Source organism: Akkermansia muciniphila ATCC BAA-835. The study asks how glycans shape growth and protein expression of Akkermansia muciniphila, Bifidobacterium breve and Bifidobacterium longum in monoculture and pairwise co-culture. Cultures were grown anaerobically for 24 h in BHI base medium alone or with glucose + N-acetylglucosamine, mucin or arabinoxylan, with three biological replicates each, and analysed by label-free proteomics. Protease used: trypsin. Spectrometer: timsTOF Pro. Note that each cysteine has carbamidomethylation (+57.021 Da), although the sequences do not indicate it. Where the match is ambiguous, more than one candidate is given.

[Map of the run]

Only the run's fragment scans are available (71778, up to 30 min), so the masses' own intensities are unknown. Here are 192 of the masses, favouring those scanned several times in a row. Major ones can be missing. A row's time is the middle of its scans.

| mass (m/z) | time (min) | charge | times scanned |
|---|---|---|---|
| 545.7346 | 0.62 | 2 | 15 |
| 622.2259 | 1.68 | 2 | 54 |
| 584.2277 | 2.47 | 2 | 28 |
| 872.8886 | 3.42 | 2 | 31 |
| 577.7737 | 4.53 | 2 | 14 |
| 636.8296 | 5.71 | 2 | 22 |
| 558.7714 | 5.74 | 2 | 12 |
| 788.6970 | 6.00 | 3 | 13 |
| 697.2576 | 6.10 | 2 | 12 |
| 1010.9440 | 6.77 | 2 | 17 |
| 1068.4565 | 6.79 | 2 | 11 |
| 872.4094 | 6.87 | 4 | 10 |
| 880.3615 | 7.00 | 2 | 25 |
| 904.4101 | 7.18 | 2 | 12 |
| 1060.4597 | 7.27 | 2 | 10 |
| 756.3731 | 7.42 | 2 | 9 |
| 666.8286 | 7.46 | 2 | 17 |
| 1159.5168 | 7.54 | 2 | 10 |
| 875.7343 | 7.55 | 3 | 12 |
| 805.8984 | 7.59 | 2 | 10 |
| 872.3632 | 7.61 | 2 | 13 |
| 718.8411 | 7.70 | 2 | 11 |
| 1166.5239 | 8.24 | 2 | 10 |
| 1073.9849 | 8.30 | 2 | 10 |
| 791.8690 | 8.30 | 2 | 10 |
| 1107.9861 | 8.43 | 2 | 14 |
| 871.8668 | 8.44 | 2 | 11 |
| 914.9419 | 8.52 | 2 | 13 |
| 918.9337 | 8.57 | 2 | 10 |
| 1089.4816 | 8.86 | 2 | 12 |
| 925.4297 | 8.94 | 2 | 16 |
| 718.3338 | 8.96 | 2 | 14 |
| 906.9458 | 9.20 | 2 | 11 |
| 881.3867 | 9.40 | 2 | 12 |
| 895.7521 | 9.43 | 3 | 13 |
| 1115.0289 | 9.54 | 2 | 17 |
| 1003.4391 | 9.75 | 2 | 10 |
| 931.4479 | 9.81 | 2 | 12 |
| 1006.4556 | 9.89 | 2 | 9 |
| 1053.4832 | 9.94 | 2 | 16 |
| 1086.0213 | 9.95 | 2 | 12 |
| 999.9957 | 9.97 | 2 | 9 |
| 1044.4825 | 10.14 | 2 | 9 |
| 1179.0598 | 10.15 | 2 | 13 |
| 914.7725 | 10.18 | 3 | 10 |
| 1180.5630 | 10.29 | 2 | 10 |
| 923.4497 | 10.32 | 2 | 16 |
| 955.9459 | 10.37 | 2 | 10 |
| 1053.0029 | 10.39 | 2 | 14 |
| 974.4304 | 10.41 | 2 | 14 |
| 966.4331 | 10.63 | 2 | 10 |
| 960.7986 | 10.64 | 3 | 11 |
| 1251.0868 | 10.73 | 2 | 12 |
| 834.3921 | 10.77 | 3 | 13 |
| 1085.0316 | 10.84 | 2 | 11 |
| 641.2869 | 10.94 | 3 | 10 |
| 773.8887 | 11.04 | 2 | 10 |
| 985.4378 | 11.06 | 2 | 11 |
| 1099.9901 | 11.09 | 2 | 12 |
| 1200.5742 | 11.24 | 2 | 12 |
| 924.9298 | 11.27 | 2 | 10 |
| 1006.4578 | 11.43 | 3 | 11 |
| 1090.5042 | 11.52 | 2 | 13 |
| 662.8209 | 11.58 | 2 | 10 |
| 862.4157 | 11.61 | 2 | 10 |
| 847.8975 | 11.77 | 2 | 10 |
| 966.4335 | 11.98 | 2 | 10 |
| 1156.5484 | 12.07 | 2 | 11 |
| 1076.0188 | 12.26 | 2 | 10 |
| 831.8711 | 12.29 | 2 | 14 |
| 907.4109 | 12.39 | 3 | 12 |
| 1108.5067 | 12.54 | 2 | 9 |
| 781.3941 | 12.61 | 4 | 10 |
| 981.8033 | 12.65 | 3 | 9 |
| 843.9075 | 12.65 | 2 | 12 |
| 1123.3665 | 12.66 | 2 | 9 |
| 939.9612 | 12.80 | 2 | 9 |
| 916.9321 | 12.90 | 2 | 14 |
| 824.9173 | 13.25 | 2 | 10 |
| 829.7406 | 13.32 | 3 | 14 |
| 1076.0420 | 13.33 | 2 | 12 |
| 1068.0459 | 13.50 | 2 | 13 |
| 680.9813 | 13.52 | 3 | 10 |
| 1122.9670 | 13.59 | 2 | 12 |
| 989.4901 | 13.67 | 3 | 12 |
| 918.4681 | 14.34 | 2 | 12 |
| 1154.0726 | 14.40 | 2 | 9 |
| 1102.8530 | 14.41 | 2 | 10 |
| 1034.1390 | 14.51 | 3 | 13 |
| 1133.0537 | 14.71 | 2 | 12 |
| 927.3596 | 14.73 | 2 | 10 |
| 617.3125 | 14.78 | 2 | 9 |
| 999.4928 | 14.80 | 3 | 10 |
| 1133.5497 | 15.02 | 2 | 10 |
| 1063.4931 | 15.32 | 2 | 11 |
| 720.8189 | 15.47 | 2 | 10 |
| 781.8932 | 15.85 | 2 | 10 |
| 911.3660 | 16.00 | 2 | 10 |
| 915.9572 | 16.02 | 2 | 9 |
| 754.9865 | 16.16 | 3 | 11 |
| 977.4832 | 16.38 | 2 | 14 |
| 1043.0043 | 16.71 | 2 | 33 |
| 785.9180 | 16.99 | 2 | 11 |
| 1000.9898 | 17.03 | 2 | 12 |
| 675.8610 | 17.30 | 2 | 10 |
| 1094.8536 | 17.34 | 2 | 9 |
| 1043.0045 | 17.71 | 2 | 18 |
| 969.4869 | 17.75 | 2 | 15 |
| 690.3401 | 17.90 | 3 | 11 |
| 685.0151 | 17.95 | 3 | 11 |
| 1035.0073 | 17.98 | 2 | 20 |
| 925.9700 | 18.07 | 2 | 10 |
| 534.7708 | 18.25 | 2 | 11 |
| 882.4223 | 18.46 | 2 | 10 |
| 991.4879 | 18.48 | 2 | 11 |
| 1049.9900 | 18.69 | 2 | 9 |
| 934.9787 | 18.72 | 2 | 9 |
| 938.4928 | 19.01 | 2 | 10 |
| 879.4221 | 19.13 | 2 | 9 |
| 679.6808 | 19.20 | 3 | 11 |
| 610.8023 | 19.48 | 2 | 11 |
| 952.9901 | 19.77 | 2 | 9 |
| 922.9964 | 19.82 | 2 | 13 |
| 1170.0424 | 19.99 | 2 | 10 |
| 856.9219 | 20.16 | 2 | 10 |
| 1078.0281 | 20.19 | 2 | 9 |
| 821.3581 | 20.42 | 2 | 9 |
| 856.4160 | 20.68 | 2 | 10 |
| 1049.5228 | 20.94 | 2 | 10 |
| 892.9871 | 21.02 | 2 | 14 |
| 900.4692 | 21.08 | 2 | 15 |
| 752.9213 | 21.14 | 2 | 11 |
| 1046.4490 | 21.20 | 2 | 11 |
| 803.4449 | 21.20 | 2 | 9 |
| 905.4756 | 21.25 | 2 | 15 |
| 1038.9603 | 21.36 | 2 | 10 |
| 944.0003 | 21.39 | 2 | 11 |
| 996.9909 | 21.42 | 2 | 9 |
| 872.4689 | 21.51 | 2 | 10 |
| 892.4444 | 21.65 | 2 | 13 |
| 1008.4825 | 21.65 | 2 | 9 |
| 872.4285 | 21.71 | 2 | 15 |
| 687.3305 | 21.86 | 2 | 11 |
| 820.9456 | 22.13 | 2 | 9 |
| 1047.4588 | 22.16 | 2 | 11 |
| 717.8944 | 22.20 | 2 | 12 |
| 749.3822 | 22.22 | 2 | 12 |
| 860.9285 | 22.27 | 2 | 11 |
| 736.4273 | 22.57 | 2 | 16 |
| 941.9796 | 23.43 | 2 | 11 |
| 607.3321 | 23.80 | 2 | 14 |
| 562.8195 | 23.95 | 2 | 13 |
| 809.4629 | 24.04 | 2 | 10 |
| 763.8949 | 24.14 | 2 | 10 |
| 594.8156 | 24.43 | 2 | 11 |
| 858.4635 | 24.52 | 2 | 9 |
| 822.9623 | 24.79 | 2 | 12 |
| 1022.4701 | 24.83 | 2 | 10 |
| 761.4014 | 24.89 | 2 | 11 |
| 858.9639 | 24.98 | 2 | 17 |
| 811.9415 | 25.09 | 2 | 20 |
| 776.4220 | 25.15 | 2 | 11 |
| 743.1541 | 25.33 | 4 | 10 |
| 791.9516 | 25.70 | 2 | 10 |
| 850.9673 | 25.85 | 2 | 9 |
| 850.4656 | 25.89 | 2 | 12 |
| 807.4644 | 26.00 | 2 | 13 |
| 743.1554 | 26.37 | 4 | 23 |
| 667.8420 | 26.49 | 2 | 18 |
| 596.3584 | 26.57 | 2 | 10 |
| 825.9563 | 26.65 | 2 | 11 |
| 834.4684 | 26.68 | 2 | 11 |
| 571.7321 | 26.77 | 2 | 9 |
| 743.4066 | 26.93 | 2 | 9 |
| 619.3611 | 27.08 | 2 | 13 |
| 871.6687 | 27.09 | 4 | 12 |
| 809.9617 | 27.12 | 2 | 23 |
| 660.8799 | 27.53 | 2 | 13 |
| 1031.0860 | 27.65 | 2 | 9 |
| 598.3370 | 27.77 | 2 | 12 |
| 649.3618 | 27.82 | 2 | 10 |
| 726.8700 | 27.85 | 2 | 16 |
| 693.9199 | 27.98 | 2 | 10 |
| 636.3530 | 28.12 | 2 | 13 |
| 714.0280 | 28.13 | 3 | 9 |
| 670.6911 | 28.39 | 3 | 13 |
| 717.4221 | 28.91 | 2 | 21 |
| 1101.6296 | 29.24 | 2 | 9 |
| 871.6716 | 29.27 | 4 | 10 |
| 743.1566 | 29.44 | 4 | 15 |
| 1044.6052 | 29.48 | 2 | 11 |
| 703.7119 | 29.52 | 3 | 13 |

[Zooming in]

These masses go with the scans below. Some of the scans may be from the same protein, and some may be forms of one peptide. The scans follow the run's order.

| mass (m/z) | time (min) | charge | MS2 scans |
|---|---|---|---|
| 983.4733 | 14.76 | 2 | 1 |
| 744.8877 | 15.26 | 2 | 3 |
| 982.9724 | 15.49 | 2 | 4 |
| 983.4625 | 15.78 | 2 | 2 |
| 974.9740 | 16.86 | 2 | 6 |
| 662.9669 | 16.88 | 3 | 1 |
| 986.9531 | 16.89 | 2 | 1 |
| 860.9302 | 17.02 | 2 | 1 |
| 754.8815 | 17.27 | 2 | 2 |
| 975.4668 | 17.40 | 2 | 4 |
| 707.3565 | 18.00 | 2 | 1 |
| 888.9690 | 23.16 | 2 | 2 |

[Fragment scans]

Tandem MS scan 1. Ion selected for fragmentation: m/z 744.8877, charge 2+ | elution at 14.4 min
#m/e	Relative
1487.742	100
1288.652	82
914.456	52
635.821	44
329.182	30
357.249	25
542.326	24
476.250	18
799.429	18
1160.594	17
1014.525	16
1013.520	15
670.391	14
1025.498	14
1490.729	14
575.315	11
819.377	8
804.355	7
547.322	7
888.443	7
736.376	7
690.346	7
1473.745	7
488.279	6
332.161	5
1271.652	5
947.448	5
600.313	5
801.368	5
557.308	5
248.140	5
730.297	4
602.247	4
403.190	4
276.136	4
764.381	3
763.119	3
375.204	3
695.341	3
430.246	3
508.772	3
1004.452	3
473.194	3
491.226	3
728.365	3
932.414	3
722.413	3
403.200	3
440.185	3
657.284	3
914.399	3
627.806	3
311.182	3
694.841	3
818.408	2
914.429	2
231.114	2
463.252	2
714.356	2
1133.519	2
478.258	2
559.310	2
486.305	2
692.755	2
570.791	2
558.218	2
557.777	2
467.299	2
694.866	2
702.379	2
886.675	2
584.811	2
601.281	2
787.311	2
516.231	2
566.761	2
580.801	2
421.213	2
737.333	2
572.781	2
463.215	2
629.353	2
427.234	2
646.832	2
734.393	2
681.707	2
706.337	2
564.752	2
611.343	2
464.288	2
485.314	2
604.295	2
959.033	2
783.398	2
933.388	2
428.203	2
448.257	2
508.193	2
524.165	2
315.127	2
Fragment annotation:
357.249: y3 +PIK
485.314: y4 +Q
542.326: y5 +G
670.391: y6 +Q
799.429: y7 +E
914.456: y8 +D
1013.520: y9 +V
1160.594: y10 +F
580.801: y10^2
1288.652: y11 +Q
329.182: b3 +TVQ
476.250: b4 +F
575.315: b5 +V
690.346: b6 +D
947.448: b8 +EQ
467.299: y4-H2O
635.821: y11-H2O^2
557.308: b5-H2O
801.368: b7-H2O
448.257: a4
547.322: a5
736.376: parent-NH3^2
248.140: internal QF-CO
276.136: internal QF
315.127: internal EQG
375.204: internal VQF
1014.525: y9 iso1
Sequence: TVQFVDEQGQPIK (confidence 99%)
From: Uncharacterized protein (Amuc_1569, B2ULK3)

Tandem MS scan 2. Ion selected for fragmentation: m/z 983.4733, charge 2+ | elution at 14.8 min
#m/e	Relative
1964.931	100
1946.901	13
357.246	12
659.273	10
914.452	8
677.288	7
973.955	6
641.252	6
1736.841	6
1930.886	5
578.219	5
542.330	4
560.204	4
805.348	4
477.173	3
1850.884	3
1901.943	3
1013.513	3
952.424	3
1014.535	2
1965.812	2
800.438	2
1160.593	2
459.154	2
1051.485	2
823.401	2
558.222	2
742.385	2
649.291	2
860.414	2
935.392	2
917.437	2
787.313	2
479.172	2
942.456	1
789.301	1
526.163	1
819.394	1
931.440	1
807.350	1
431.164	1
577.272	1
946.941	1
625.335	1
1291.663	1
Fragment annotation:
357.246: y3 +PIK
542.330: y5 +GQ
914.452: y8 +DEQ
1013.513: y9 +V
1160.593: y10 +F
1736.841: y15
1850.884: y16 +N
477.173: b4
578.219: b5 +T
677.288: b6 +V
805.348: b7 +Q
952.424: b8 +F
1051.485: b9 +V
860.414: y15-NH3^2
917.437: y16-NH3^2
459.154: b4-H2O
560.204: b5-H2O
659.273: b6-H2O
935.392: b8-NH3
649.291: a6
973.955: parent-H2O^2
1964.931: parent
Sequence: NNTM[Oxidation]TVQFVDEQGQPIK isolated at M+1 (confidence 99%)
From: Uncharacterized protein (Amuc_1569, B2ULK3)

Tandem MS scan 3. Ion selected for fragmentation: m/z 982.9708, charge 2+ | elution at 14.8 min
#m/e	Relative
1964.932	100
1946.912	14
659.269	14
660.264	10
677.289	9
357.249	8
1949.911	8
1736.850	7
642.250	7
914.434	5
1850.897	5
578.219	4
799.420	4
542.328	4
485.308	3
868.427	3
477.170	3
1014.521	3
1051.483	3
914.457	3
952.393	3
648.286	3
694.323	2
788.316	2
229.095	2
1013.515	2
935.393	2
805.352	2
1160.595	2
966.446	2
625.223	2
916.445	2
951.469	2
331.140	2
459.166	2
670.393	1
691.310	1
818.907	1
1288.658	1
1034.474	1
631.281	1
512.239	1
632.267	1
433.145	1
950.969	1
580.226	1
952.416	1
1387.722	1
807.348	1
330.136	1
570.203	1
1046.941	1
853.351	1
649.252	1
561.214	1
Relative to scan 1, this peptide measures about 476.17 Da heavier. Recurring here: scan 1's y4, y5, y6, y7, y8, y9, y10 and y11. Shifted by that mass: that scan's b3 to 805.352 (b7 here), b4 to 952.416 (b8 here), b5 to 1051.483 (b9 here).
Fragment annotation:
357.249: y3 +PIK
485.308: y4 +Q
542.328: y5 +G
670.393: y6 +Q
799.420: y7 +E
914.457: y8 +D
1013.515: y9 +V
1160.595: y10 +F
1288.658: y11 +Q
1387.722: y12 +V
1736.850: y15 +TM[Oxidation]T
1850.897: y16 +N
229.095: b2 +NN
330.136: b3 +T
477.170: b4 +M[Oxidation]
578.219: b5 +T
677.289: b6 +V
805.352: b7 +Q
952.416: b8 +F
1051.483: b9 +V
459.166: b4-H2O
659.269: b6-H2O
660.264: b6-NH3
788.316: b7-NH3
935.393: b8-NH3
1034.474: b9-NH3
950.969: parent-CH4SO^2
1964.932: parent
951.469: parent-CH4SO^2 iso1
Sequence: NNTM[Oxidation]TVQFVDEQGQPIK (confidence 99%)
From: Uncharacterized protein (Amuc_1569, B2ULK3)

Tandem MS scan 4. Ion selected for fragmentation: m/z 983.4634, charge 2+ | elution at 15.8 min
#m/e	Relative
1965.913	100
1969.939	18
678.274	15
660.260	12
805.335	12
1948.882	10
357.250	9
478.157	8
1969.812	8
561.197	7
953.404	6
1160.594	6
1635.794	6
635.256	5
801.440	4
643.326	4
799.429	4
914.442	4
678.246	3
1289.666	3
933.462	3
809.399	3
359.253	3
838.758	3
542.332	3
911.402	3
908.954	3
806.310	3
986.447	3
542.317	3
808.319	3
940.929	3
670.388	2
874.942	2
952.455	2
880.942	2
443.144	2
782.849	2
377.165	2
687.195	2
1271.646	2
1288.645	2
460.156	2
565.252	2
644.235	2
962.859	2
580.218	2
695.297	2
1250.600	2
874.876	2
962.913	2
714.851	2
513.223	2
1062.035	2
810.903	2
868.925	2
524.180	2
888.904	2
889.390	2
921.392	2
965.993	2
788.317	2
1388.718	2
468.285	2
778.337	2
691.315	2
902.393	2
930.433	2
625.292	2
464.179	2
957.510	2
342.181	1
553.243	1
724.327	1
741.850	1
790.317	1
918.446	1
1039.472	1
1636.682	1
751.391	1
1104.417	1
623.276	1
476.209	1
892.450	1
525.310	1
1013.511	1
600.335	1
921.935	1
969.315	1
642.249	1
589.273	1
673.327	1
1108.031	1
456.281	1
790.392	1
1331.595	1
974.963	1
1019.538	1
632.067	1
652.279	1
Against scan 3, the neutral mass is about 0.99 Da heavier. Recurring here: that scan's y3, y5, y6, y7, y8, y9, y10 and y11. Moved by the same mass: scan 3's b4 to 478.157, b6 to 678.274, b8 to 953.404.
Fragment annotation:
357.250: y3 +PIK
542.332: y5 +GQ
670.388: y6 +Q
799.429: y7 +E
914.442: y8 +D
1013.511: y9 +V
1160.594: y10 +F
1288.645: y11 +Q
1635.794: y14 +M[Oxidation]TV
868.925: y15^2 +T
478.157: b4
678.274: b6 +TV
953.404: b8 +QF
468.285: y4-NH3
525.310: y5-NH3
1271.646: y11-NH3
809.399: y14-H2O^2
460.156: b4-H2O
561.197: b5-H2O
660.260: b6-H2O
788.317: b7-H2O
974.963: parent-NH3^2
1965.913: parent
464.179: internal NTM[Oxidation]T
Sequence: N[Deamidated]NTM[Oxidation]TVQFVDEQGQPIK (confidence 75%) or NN[Deamidated]TM[Oxidation]TVQFVDEQGQPIK (confidence 20%)
These differ only in where the modification sits.
From: Uncharacterized protein (Amuc_1569, B2ULK3)

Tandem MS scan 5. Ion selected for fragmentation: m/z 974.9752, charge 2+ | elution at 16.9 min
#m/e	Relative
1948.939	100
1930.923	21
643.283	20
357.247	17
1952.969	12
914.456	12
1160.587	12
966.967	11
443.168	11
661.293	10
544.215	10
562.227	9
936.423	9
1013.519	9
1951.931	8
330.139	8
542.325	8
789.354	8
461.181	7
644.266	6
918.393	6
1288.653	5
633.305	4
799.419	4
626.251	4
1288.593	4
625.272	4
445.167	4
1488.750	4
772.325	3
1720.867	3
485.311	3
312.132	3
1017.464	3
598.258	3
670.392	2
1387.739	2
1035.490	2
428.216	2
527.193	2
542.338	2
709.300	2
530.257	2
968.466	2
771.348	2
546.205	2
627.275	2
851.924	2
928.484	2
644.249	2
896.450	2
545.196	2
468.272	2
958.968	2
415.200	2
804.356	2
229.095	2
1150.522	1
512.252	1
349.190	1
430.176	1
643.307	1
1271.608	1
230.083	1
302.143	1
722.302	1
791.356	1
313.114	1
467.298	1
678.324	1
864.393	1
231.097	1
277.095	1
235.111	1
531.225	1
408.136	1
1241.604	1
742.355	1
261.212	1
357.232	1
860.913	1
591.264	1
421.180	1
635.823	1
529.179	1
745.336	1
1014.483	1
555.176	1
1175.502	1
Compared with scan 3, the neutral mass is about 15.99 Da lighter. The peaks in common include that scan's y5, y6, y7, y8, y9, y10, y11 and y12. Shifted by that mass: that scan's b4 to 461.181, b5 to 562.227, b6 to 661.293, b7 to 789.354, b8 to 936.423.
Fragment annotation:
357.247: y3 +PIK
485.311: y4 +Q
542.325: y5 +G
670.392: y6 +Q
799.419: y7 +E
914.456: y8 +D
1013.519: y9 +V
1160.587: y10 +F
1288.653: y11 +Q
1387.739: y12 +V
1488.750: y13 +T
1720.867: y15 +TM
229.095: b2 +NN
330.139: b3 +T
461.181: b4 +M
562.227: b5 +T
661.293: b6 +V
789.354: b7 +Q
936.423: b8 +F
1035.490: b9 +V
1150.522: b10 +D
467.298: y4-H2O
896.450: y8-H2O
1271.608: y11-NH3
635.823: y11-H2O^2
851.924: y15-H2O^2
312.132: b3-H2O
313.114: b3-NH3
443.168: b4-H2O
544.215: b5-H2O
545.196: b5-NH3
643.283: b6-H2O
644.266: b6-NH3
771.348: b7-H2O
772.325: b7-NH3
1017.464: b9-H2O
302.143: a3
633.305: a6
1948.939: parent
Sequence: NNTMTVQFVDEQGQPIK (confidence 99%)
From: Uncharacterized protein (Amuc_1569, B2ULK3)

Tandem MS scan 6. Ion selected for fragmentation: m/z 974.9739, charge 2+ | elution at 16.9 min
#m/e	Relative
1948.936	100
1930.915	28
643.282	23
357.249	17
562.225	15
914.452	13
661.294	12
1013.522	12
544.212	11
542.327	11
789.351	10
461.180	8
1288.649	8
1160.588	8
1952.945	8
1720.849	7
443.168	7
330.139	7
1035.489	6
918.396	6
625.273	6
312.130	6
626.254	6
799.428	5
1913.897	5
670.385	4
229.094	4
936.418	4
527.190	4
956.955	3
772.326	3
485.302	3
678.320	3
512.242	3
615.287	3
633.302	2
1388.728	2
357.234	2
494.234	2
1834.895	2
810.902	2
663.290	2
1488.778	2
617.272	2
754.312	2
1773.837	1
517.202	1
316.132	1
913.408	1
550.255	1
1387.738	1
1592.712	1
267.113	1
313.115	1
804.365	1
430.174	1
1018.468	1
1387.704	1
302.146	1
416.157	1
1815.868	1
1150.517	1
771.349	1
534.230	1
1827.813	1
Same precursor as scan 5 and at about the same time. The peaks in common include scan 5's y5, y6, y7, y8, y9, y10, y11 and y15.
Fragment annotation:
357.249: y3 +PIK
485.302: y4 +Q
542.327: y5 +G
670.385: y6 +Q
799.428: y7 +E
914.452: y8 +D
1013.522: y9 +V
1160.588: y10 +F
1288.649: y11 +Q
1720.849: y15
1834.895: y16 +N
229.094: b2 +NN
330.139: b3 +T
461.180: b4 +M
562.225: b5 +T
661.294: b6 +V
789.351: b7 +Q
936.418: b8 +F
1035.489: b9 +V
1150.517: b10 +D
312.130: b3-H2O
313.115: b3-NH3
443.168: b4-H2O
544.212: b5-H2O
643.282: b6-H2O
771.349: b7-H2O
772.326: b7-NH3
1018.468: b9-NH3
302.146: a3
534.230: a5
633.302: a6
1948.936: parent
Sequence: NNTMTVQFVDEQGQPIK (confidence 99%)
From: Uncharacterized protein (Amuc_1569, B2ULK3)

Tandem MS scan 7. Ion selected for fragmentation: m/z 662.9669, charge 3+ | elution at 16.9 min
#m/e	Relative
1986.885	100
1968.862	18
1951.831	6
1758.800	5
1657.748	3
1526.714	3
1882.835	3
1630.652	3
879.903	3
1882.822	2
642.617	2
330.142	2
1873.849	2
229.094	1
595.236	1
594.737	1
Fragment annotation:
1526.714: y13
1657.748: y14 +M
1758.800: y15 +T
879.903: y15^2
229.094: b2 +NN
330.142: b3 +T
1630.652: b14
1986.885: parent
Sequence: NNTMTVQFVDEQGQPIK + a calcium ion in place of two protons (+37.947 Da) (site open) (confidence 40%)
From: Uncharacterized protein (Amuc_1569, B2ULK3), if the peptide is right

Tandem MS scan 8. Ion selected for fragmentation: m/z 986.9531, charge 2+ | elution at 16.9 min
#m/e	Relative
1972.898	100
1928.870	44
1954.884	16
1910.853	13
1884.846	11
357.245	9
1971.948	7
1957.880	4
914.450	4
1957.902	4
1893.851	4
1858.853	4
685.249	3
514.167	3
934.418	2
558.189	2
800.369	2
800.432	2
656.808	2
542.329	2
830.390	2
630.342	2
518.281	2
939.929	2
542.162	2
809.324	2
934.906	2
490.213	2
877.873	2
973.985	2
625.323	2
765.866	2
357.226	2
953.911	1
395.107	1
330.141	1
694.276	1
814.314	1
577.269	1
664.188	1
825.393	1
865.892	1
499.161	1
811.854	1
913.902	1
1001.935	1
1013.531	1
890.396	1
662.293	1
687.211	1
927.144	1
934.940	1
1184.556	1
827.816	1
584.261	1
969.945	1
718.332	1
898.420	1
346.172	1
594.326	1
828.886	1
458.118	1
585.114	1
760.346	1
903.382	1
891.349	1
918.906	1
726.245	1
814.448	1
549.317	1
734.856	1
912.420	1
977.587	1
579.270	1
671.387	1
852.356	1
Fragment annotation: -
Sequence: unknown

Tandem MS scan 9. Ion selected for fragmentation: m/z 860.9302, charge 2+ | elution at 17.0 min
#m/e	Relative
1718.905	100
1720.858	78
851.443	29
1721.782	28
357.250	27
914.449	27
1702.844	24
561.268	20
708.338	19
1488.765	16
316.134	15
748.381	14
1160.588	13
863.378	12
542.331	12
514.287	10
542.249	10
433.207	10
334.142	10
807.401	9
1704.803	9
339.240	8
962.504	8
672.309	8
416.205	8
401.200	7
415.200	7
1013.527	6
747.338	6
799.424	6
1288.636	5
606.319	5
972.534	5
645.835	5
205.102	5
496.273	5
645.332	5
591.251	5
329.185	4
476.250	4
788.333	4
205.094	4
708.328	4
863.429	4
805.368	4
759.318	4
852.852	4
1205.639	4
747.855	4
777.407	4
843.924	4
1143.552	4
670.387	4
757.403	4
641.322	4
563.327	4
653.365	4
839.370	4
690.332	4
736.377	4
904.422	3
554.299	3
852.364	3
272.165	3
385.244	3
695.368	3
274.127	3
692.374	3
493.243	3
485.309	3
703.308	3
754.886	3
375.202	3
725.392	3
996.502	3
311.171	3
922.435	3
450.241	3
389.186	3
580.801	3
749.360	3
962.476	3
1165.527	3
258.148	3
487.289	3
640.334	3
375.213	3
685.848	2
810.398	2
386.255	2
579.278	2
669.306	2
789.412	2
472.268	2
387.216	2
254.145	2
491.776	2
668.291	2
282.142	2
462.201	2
Against scan 6, the neutral mass is about 228.09 Da lighter. The peaks in common include that scan's y4, y5, y6, y7, y8, y9, y10 and y11. Shifted by that mass: that scan's b5 to 334.142 (b3 here), b6 to 433.207 (b4 here), b7 to 561.268 (b5 here), b8 to 708.338 (b6 here), b9 to 807.401 (b7 here).
Fragment annotation:
357.250: y3 +PIK
485.309: y4 +Q
542.331: y5 +G
670.387: y6 +Q
799.424: y7 +E
914.449: y8 +D
1013.527: y9 +V
1160.588: y10 +F
580.801: y10^2
1288.636: y11 +Q
1488.765: y13 +TV
810.398: y14^2 +M
334.142: b3 +TMT
433.207: b4 +V
561.268: b5 +Q
708.338: b6 +F
807.401: b7 +V
922.435: b8 +D
339.240: y3-H2O
653.365: y6-NH3
996.502: y9-NH3
1143.552: y10-NH3
685.848: y12-NH3^2
736.377: y13-NH3^2
316.134: b3-H2O
415.200: b4-H2O
690.332: b6-H2O
789.412: b7-H2O
904.422: b8-H2O
205.102: a2
1720.858: parent
375.202: internal VQF
476.250: internal TVQF
Sequence: TMTVQFVDEQGQPIK (confidence 99%)
From: Uncharacterized protein (Amuc_1569, B2ULK3)

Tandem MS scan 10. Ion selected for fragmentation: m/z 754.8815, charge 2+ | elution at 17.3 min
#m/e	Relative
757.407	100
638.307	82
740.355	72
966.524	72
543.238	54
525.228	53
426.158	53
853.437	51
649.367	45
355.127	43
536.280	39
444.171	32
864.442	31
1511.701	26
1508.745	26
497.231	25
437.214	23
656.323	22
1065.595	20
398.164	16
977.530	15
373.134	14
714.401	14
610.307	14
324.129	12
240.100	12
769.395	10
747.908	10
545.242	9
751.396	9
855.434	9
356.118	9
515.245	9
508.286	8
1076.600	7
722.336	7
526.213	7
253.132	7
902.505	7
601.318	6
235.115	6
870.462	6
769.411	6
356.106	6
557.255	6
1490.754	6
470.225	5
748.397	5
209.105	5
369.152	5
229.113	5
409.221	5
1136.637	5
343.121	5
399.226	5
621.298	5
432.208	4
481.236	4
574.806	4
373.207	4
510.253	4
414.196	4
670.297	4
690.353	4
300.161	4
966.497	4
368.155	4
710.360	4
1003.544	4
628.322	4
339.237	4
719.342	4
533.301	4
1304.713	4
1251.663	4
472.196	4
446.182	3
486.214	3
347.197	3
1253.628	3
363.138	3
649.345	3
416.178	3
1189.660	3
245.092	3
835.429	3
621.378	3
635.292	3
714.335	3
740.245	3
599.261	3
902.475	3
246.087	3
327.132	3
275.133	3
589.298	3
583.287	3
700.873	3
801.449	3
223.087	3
Fragment annotation:
253.132: y2 +PH
368.155: y3 +D
481.236: y4 +I
740.355: y7 +TGT
853.437: y8 +I
966.524: y9 +I
1065.595: y10 +V
533.301: y10^2
1136.637: y11 +A
1251.663: y12 +D
690.353: y13^2 +Q
373.134: b3 +EQD
444.171: b4 +A
543.238: b5 +V
656.323: b6 +I
769.411: b7 +I
870.462: b8 +T
621.298: y6-H2O
722.336: y7-H2O
835.429: y8-H2O
240.100: b2-H2O
355.127: b3-H2O
356.106: b3-NH3
426.158: b4-H2O
525.228: b5-H2O
526.213: b5-NH3
638.307: b6-H2O
751.396: b7-H2O
416.178: a4
515.245: a5
1508.745: parent
373.207: internal ITGT
399.226: internal DAVI
414.196: internal QDAV
Sequence: EQDAVIITGTIDPH (confidence 99%)
From: Uncharacterized protein (Amuc_1569, B2ULK3)

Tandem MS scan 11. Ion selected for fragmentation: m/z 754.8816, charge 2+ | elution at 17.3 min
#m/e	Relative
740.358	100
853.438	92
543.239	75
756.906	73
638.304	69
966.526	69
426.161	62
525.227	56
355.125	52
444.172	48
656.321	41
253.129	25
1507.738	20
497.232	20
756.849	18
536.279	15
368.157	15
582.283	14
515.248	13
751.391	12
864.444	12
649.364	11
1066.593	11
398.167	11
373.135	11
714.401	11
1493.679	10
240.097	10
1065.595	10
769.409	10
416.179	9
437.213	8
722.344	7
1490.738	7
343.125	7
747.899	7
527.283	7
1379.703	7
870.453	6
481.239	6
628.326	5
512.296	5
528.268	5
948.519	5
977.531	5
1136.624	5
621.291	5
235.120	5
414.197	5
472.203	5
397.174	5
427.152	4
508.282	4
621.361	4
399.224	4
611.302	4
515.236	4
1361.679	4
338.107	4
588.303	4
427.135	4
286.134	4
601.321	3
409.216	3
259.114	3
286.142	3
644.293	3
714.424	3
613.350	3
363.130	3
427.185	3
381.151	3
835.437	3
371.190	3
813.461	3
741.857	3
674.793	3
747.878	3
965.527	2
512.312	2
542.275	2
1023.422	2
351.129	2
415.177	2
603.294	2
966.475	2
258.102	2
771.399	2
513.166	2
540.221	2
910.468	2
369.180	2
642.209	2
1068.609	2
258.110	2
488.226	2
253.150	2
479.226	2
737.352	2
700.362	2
Same precursor as scan 10 and at about the same time. Recurring here: that scan's y2, y3, y4, y7, y8, y9, y10 and y11.
Fragment annotation:
253.129: y2 +PH
368.157: y3 +D
481.239: y4 +I
582.283: y5 +T
740.358: y7 +TG
853.438: y8 +I
966.526: y9 +I
1065.595: y10 +V
1136.624: y11 +A
1379.703: y13 +QD
258.110: b2 +EQ
373.135: b3 +D
444.172: b4 +A
543.239: b5 +V
656.321: b6 +I
769.409: b7 +I
870.453: b8 +T
235.120: y2-H2O
621.291: y6-H2O
722.344: y7-H2O
835.437: y8-H2O
948.519: y9-H2O
240.097: b2-H2O
355.125: b3-H2O
426.161: b4-H2O
427.152: b4-NH3
525.227: b5-H2O
638.304: b6-H2O
751.391: b7-H2O
416.179: a4
515.248: a5
628.326: a6
286.142: internal DAV
399.224: internal DAVI
414.197: internal QDAV
1066.593: y10 iso1
Sequence: EQDAVIITGTIDPH (confidence 99%)
From: Uncharacterized protein (Amuc_1569, B2ULK3)

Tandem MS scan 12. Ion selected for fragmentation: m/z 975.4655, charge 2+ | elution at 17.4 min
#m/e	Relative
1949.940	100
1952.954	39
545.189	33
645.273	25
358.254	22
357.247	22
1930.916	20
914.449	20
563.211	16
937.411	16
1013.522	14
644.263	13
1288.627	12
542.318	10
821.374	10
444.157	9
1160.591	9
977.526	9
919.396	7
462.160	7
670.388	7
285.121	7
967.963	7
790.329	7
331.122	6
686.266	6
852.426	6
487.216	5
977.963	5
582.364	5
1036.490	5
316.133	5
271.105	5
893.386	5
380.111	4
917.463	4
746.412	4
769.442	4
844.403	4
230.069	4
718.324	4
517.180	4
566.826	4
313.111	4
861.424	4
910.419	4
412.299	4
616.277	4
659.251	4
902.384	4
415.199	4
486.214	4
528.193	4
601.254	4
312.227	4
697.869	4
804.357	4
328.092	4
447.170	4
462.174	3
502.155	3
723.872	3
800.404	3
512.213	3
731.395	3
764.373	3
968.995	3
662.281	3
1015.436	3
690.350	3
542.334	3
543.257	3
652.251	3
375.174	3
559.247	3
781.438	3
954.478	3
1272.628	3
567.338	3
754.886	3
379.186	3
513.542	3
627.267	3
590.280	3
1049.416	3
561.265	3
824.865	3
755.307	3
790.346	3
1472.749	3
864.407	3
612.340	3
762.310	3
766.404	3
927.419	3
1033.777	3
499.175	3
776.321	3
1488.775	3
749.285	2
Relative to scan 5, the neutral mass is about 0.98 Da heavier. Shared peaks include scan 5's y3, y5, y6, y8, y9, y10 and y13. Shifted by that mass: that scan's b3 to 331.122, b4 to 462.160, b5 to 563.211, b6 to 662.281, b7 to 790.346.
Fragment annotation:
357.247: y3 +PIK
542.334: y5 +GQ
670.388: y6 +Q
914.449: y8 +DE
1013.522: y9 +V
1160.591: y10 +F
1488.775: y13 +TVQ
331.122: b3 +N[Deamidated]NT
462.160: b4 +M
563.211: b5 +T
662.281: b6 +V
790.346: b7 +Q
937.411: b8 +F
1036.490: b9 +V
852.426: y15-NH3^2
313.111: b3-H2O
444.157: b4-H2O
644.263: b6-H2O
919.396: b8-H2O
Sequence: N[Deamidated]NTMTVQFVDEQGQPIK (confidence 85%) or NN[Deamidated]TMTVQFVDEQGQPIK (confidence 15%)
These differ only in where the modification sits.
From: Uncharacterized protein (Amuc_1569, B2ULK3)

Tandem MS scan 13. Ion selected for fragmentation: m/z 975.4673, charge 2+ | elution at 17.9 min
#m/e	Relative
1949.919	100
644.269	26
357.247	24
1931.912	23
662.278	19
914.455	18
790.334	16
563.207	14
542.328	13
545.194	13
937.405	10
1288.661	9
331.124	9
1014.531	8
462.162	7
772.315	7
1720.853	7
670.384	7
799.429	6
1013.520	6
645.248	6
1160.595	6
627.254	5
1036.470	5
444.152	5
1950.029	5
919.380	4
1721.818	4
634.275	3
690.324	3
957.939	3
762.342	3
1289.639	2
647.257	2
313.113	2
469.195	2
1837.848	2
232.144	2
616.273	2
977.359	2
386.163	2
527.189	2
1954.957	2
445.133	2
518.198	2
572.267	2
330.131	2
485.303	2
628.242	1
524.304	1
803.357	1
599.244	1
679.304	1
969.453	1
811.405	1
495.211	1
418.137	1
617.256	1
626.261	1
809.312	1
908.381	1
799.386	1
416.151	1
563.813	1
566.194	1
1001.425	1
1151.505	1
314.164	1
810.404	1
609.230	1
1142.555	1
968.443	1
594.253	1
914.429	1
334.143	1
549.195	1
The same precursor as scan 12. The peaks in common include that scan's b8, b9, y3, y5, y6, y8, y9 and y10.
Fragment annotation:
357.247: y3 +PIK
485.303: y4 +Q
542.328: y5 +G
670.384: y6 +Q
799.429: y7 +E
914.455: y8 +D
1013.520: y9 +V
1160.595: y10 +F
1288.661: y11 +Q
810.404: y14^2 +MTV
1720.853: y15 +T
331.124: b3 +N[Deamidated]NT
462.162: b4 +M
563.207: b5 +T
662.278: b6 +V
790.334: b7 +Q
937.405: b8 +F
1036.470: b9 +V
1151.505: b10 +D
313.113: b3-H2O
444.152: b4-H2O
445.133: b4-NH3
545.194: b5-H2O
644.269: b6-H2O
645.248: b6-NH3
772.315: b7-H2O
919.380: b8-H2O
762.342: a7
1949.919: parent
334.143: internal TMT
Sequence: N[Deamidated]NTMTVQFVDEQGQPIK (confidence 90%) or NN[Deamidated]TMTVQFVDEQGQPIK (confidence 10%)
These differ only in where the modification sits.
From: Uncharacterized protein (Amuc_1569, B2ULK3)

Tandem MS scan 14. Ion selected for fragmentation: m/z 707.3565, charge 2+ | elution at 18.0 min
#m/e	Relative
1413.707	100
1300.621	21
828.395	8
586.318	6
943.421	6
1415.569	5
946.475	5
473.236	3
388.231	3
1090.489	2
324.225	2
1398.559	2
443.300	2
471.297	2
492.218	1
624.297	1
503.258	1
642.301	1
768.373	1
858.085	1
Fragment annotation: -
Sequence: not identified

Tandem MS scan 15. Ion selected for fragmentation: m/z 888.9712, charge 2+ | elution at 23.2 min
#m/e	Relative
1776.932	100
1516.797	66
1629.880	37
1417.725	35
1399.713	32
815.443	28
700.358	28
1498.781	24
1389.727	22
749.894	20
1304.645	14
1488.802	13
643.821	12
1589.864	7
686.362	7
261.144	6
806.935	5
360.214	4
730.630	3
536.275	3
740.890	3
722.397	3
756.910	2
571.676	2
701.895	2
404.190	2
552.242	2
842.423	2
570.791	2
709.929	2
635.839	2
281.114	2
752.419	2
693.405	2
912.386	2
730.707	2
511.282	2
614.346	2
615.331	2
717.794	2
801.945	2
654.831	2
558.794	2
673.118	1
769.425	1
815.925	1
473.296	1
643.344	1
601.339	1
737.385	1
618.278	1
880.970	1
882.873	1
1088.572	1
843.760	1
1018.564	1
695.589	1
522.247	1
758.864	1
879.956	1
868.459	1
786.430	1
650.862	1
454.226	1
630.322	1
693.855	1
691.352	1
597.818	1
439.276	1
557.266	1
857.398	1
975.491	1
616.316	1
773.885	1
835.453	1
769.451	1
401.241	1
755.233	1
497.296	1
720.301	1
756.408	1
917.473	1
Fragment annotation:
261.144: y2 +IE
360.214: y3 +V
473.296: y4 +I
552.242: b5
975.491: b9
1088.572: b10 +I
1304.645: b12 +ES
1417.725: b13 +I
1516.797: b14 +V
1629.880: b15 +I
815.443: b15^2
536.275: b10-NH3^2
643.821: b12-H2O^2
1399.713: b13-H2O
700.358: b13-H2O^2
1498.781: b14-H2O
749.894: b14-H2O^2
806.935: b15-NH3^2
1389.727: a13
1488.802: a14
1776.932: parent
Sequence: STPEHPVLNIESIVIE (confidence 80%)
From: Uncharacterized protein (Amuc_1569, B2ULK3), if the peptide is right

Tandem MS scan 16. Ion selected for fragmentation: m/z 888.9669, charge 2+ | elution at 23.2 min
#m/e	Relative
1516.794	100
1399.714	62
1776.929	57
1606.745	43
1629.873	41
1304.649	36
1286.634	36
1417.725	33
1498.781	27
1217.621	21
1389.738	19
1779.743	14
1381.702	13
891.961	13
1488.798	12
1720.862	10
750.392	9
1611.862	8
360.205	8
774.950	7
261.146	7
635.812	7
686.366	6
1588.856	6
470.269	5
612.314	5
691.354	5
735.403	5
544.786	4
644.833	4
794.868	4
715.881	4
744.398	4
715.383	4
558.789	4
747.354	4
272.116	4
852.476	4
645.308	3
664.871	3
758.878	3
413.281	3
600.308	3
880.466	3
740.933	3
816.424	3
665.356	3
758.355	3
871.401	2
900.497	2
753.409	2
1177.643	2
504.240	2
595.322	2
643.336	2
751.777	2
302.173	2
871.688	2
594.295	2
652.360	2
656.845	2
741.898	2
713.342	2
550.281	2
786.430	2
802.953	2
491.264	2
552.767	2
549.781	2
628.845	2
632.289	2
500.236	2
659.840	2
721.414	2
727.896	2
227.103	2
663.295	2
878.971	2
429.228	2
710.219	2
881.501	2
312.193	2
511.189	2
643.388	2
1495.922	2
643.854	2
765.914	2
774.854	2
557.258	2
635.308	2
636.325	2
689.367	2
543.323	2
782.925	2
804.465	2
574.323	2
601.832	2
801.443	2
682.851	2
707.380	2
Fragment annotation: -
Sequence: no peptide assigned

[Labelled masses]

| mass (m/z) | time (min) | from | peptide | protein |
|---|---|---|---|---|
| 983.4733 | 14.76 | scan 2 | NNTM[Oxidation]TVQFVDEQGQPIK isolated at M+1 | Uncharacterized protein (B2ULK3) |
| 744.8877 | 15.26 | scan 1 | TVQFVDEQGQPIK | Uncharacterized protein (B2ULK3) |
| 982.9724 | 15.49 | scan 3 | NNTM[Oxidation]TVQFVDEQGQPIK | Uncharacterized protein (B2ULK3) |
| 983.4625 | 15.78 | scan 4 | N[Deamidated]NTM[Oxidation]TVQFVDEQGQPIK (site uncertain) | Uncharacterized protein (B2ULK3) |
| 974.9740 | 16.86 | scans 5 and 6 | NNTMTVQFVDEQGQPIK | Uncharacterized protein (B2ULK3) |
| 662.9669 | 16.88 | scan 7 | NNTMTVQFVDEQGQPIK with a calcium ion in place of two protons (+37.947 Da); the site is not settled (only a guess) | Uncharacterized protein (B2ULK3), if the peptide is right |
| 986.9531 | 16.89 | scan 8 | unlabelled | - |
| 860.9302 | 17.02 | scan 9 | TMTVQFVDEQGQPIK | Uncharacterized protein (B2ULK3) |
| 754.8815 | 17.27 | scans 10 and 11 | EQDAVIITGTIDPH | Uncharacterized protein (B2ULK3) |
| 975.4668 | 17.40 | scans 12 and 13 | N[Deamidated]NTMTVQFVDEQGQPIK (site uncertain) | Uncharacterized protein (B2ULK3) |
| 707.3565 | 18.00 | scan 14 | unlabelled | - |
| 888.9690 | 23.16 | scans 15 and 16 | STPEHPVLNIESIVIE (uncertain) | Uncharacterized protein (B2ULK3), if the peptide is right |

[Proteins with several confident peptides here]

- Scans 1, 2, 3, 4, 5, 6, 9, 10, 11, 12 and 13: 4 peptides of Uncharacterized protein (Amuc_1569, B2ULK3). These scans cover residues 117-133 and 144-157 of its 173 residues. Scans 7 and 15 may belong here too.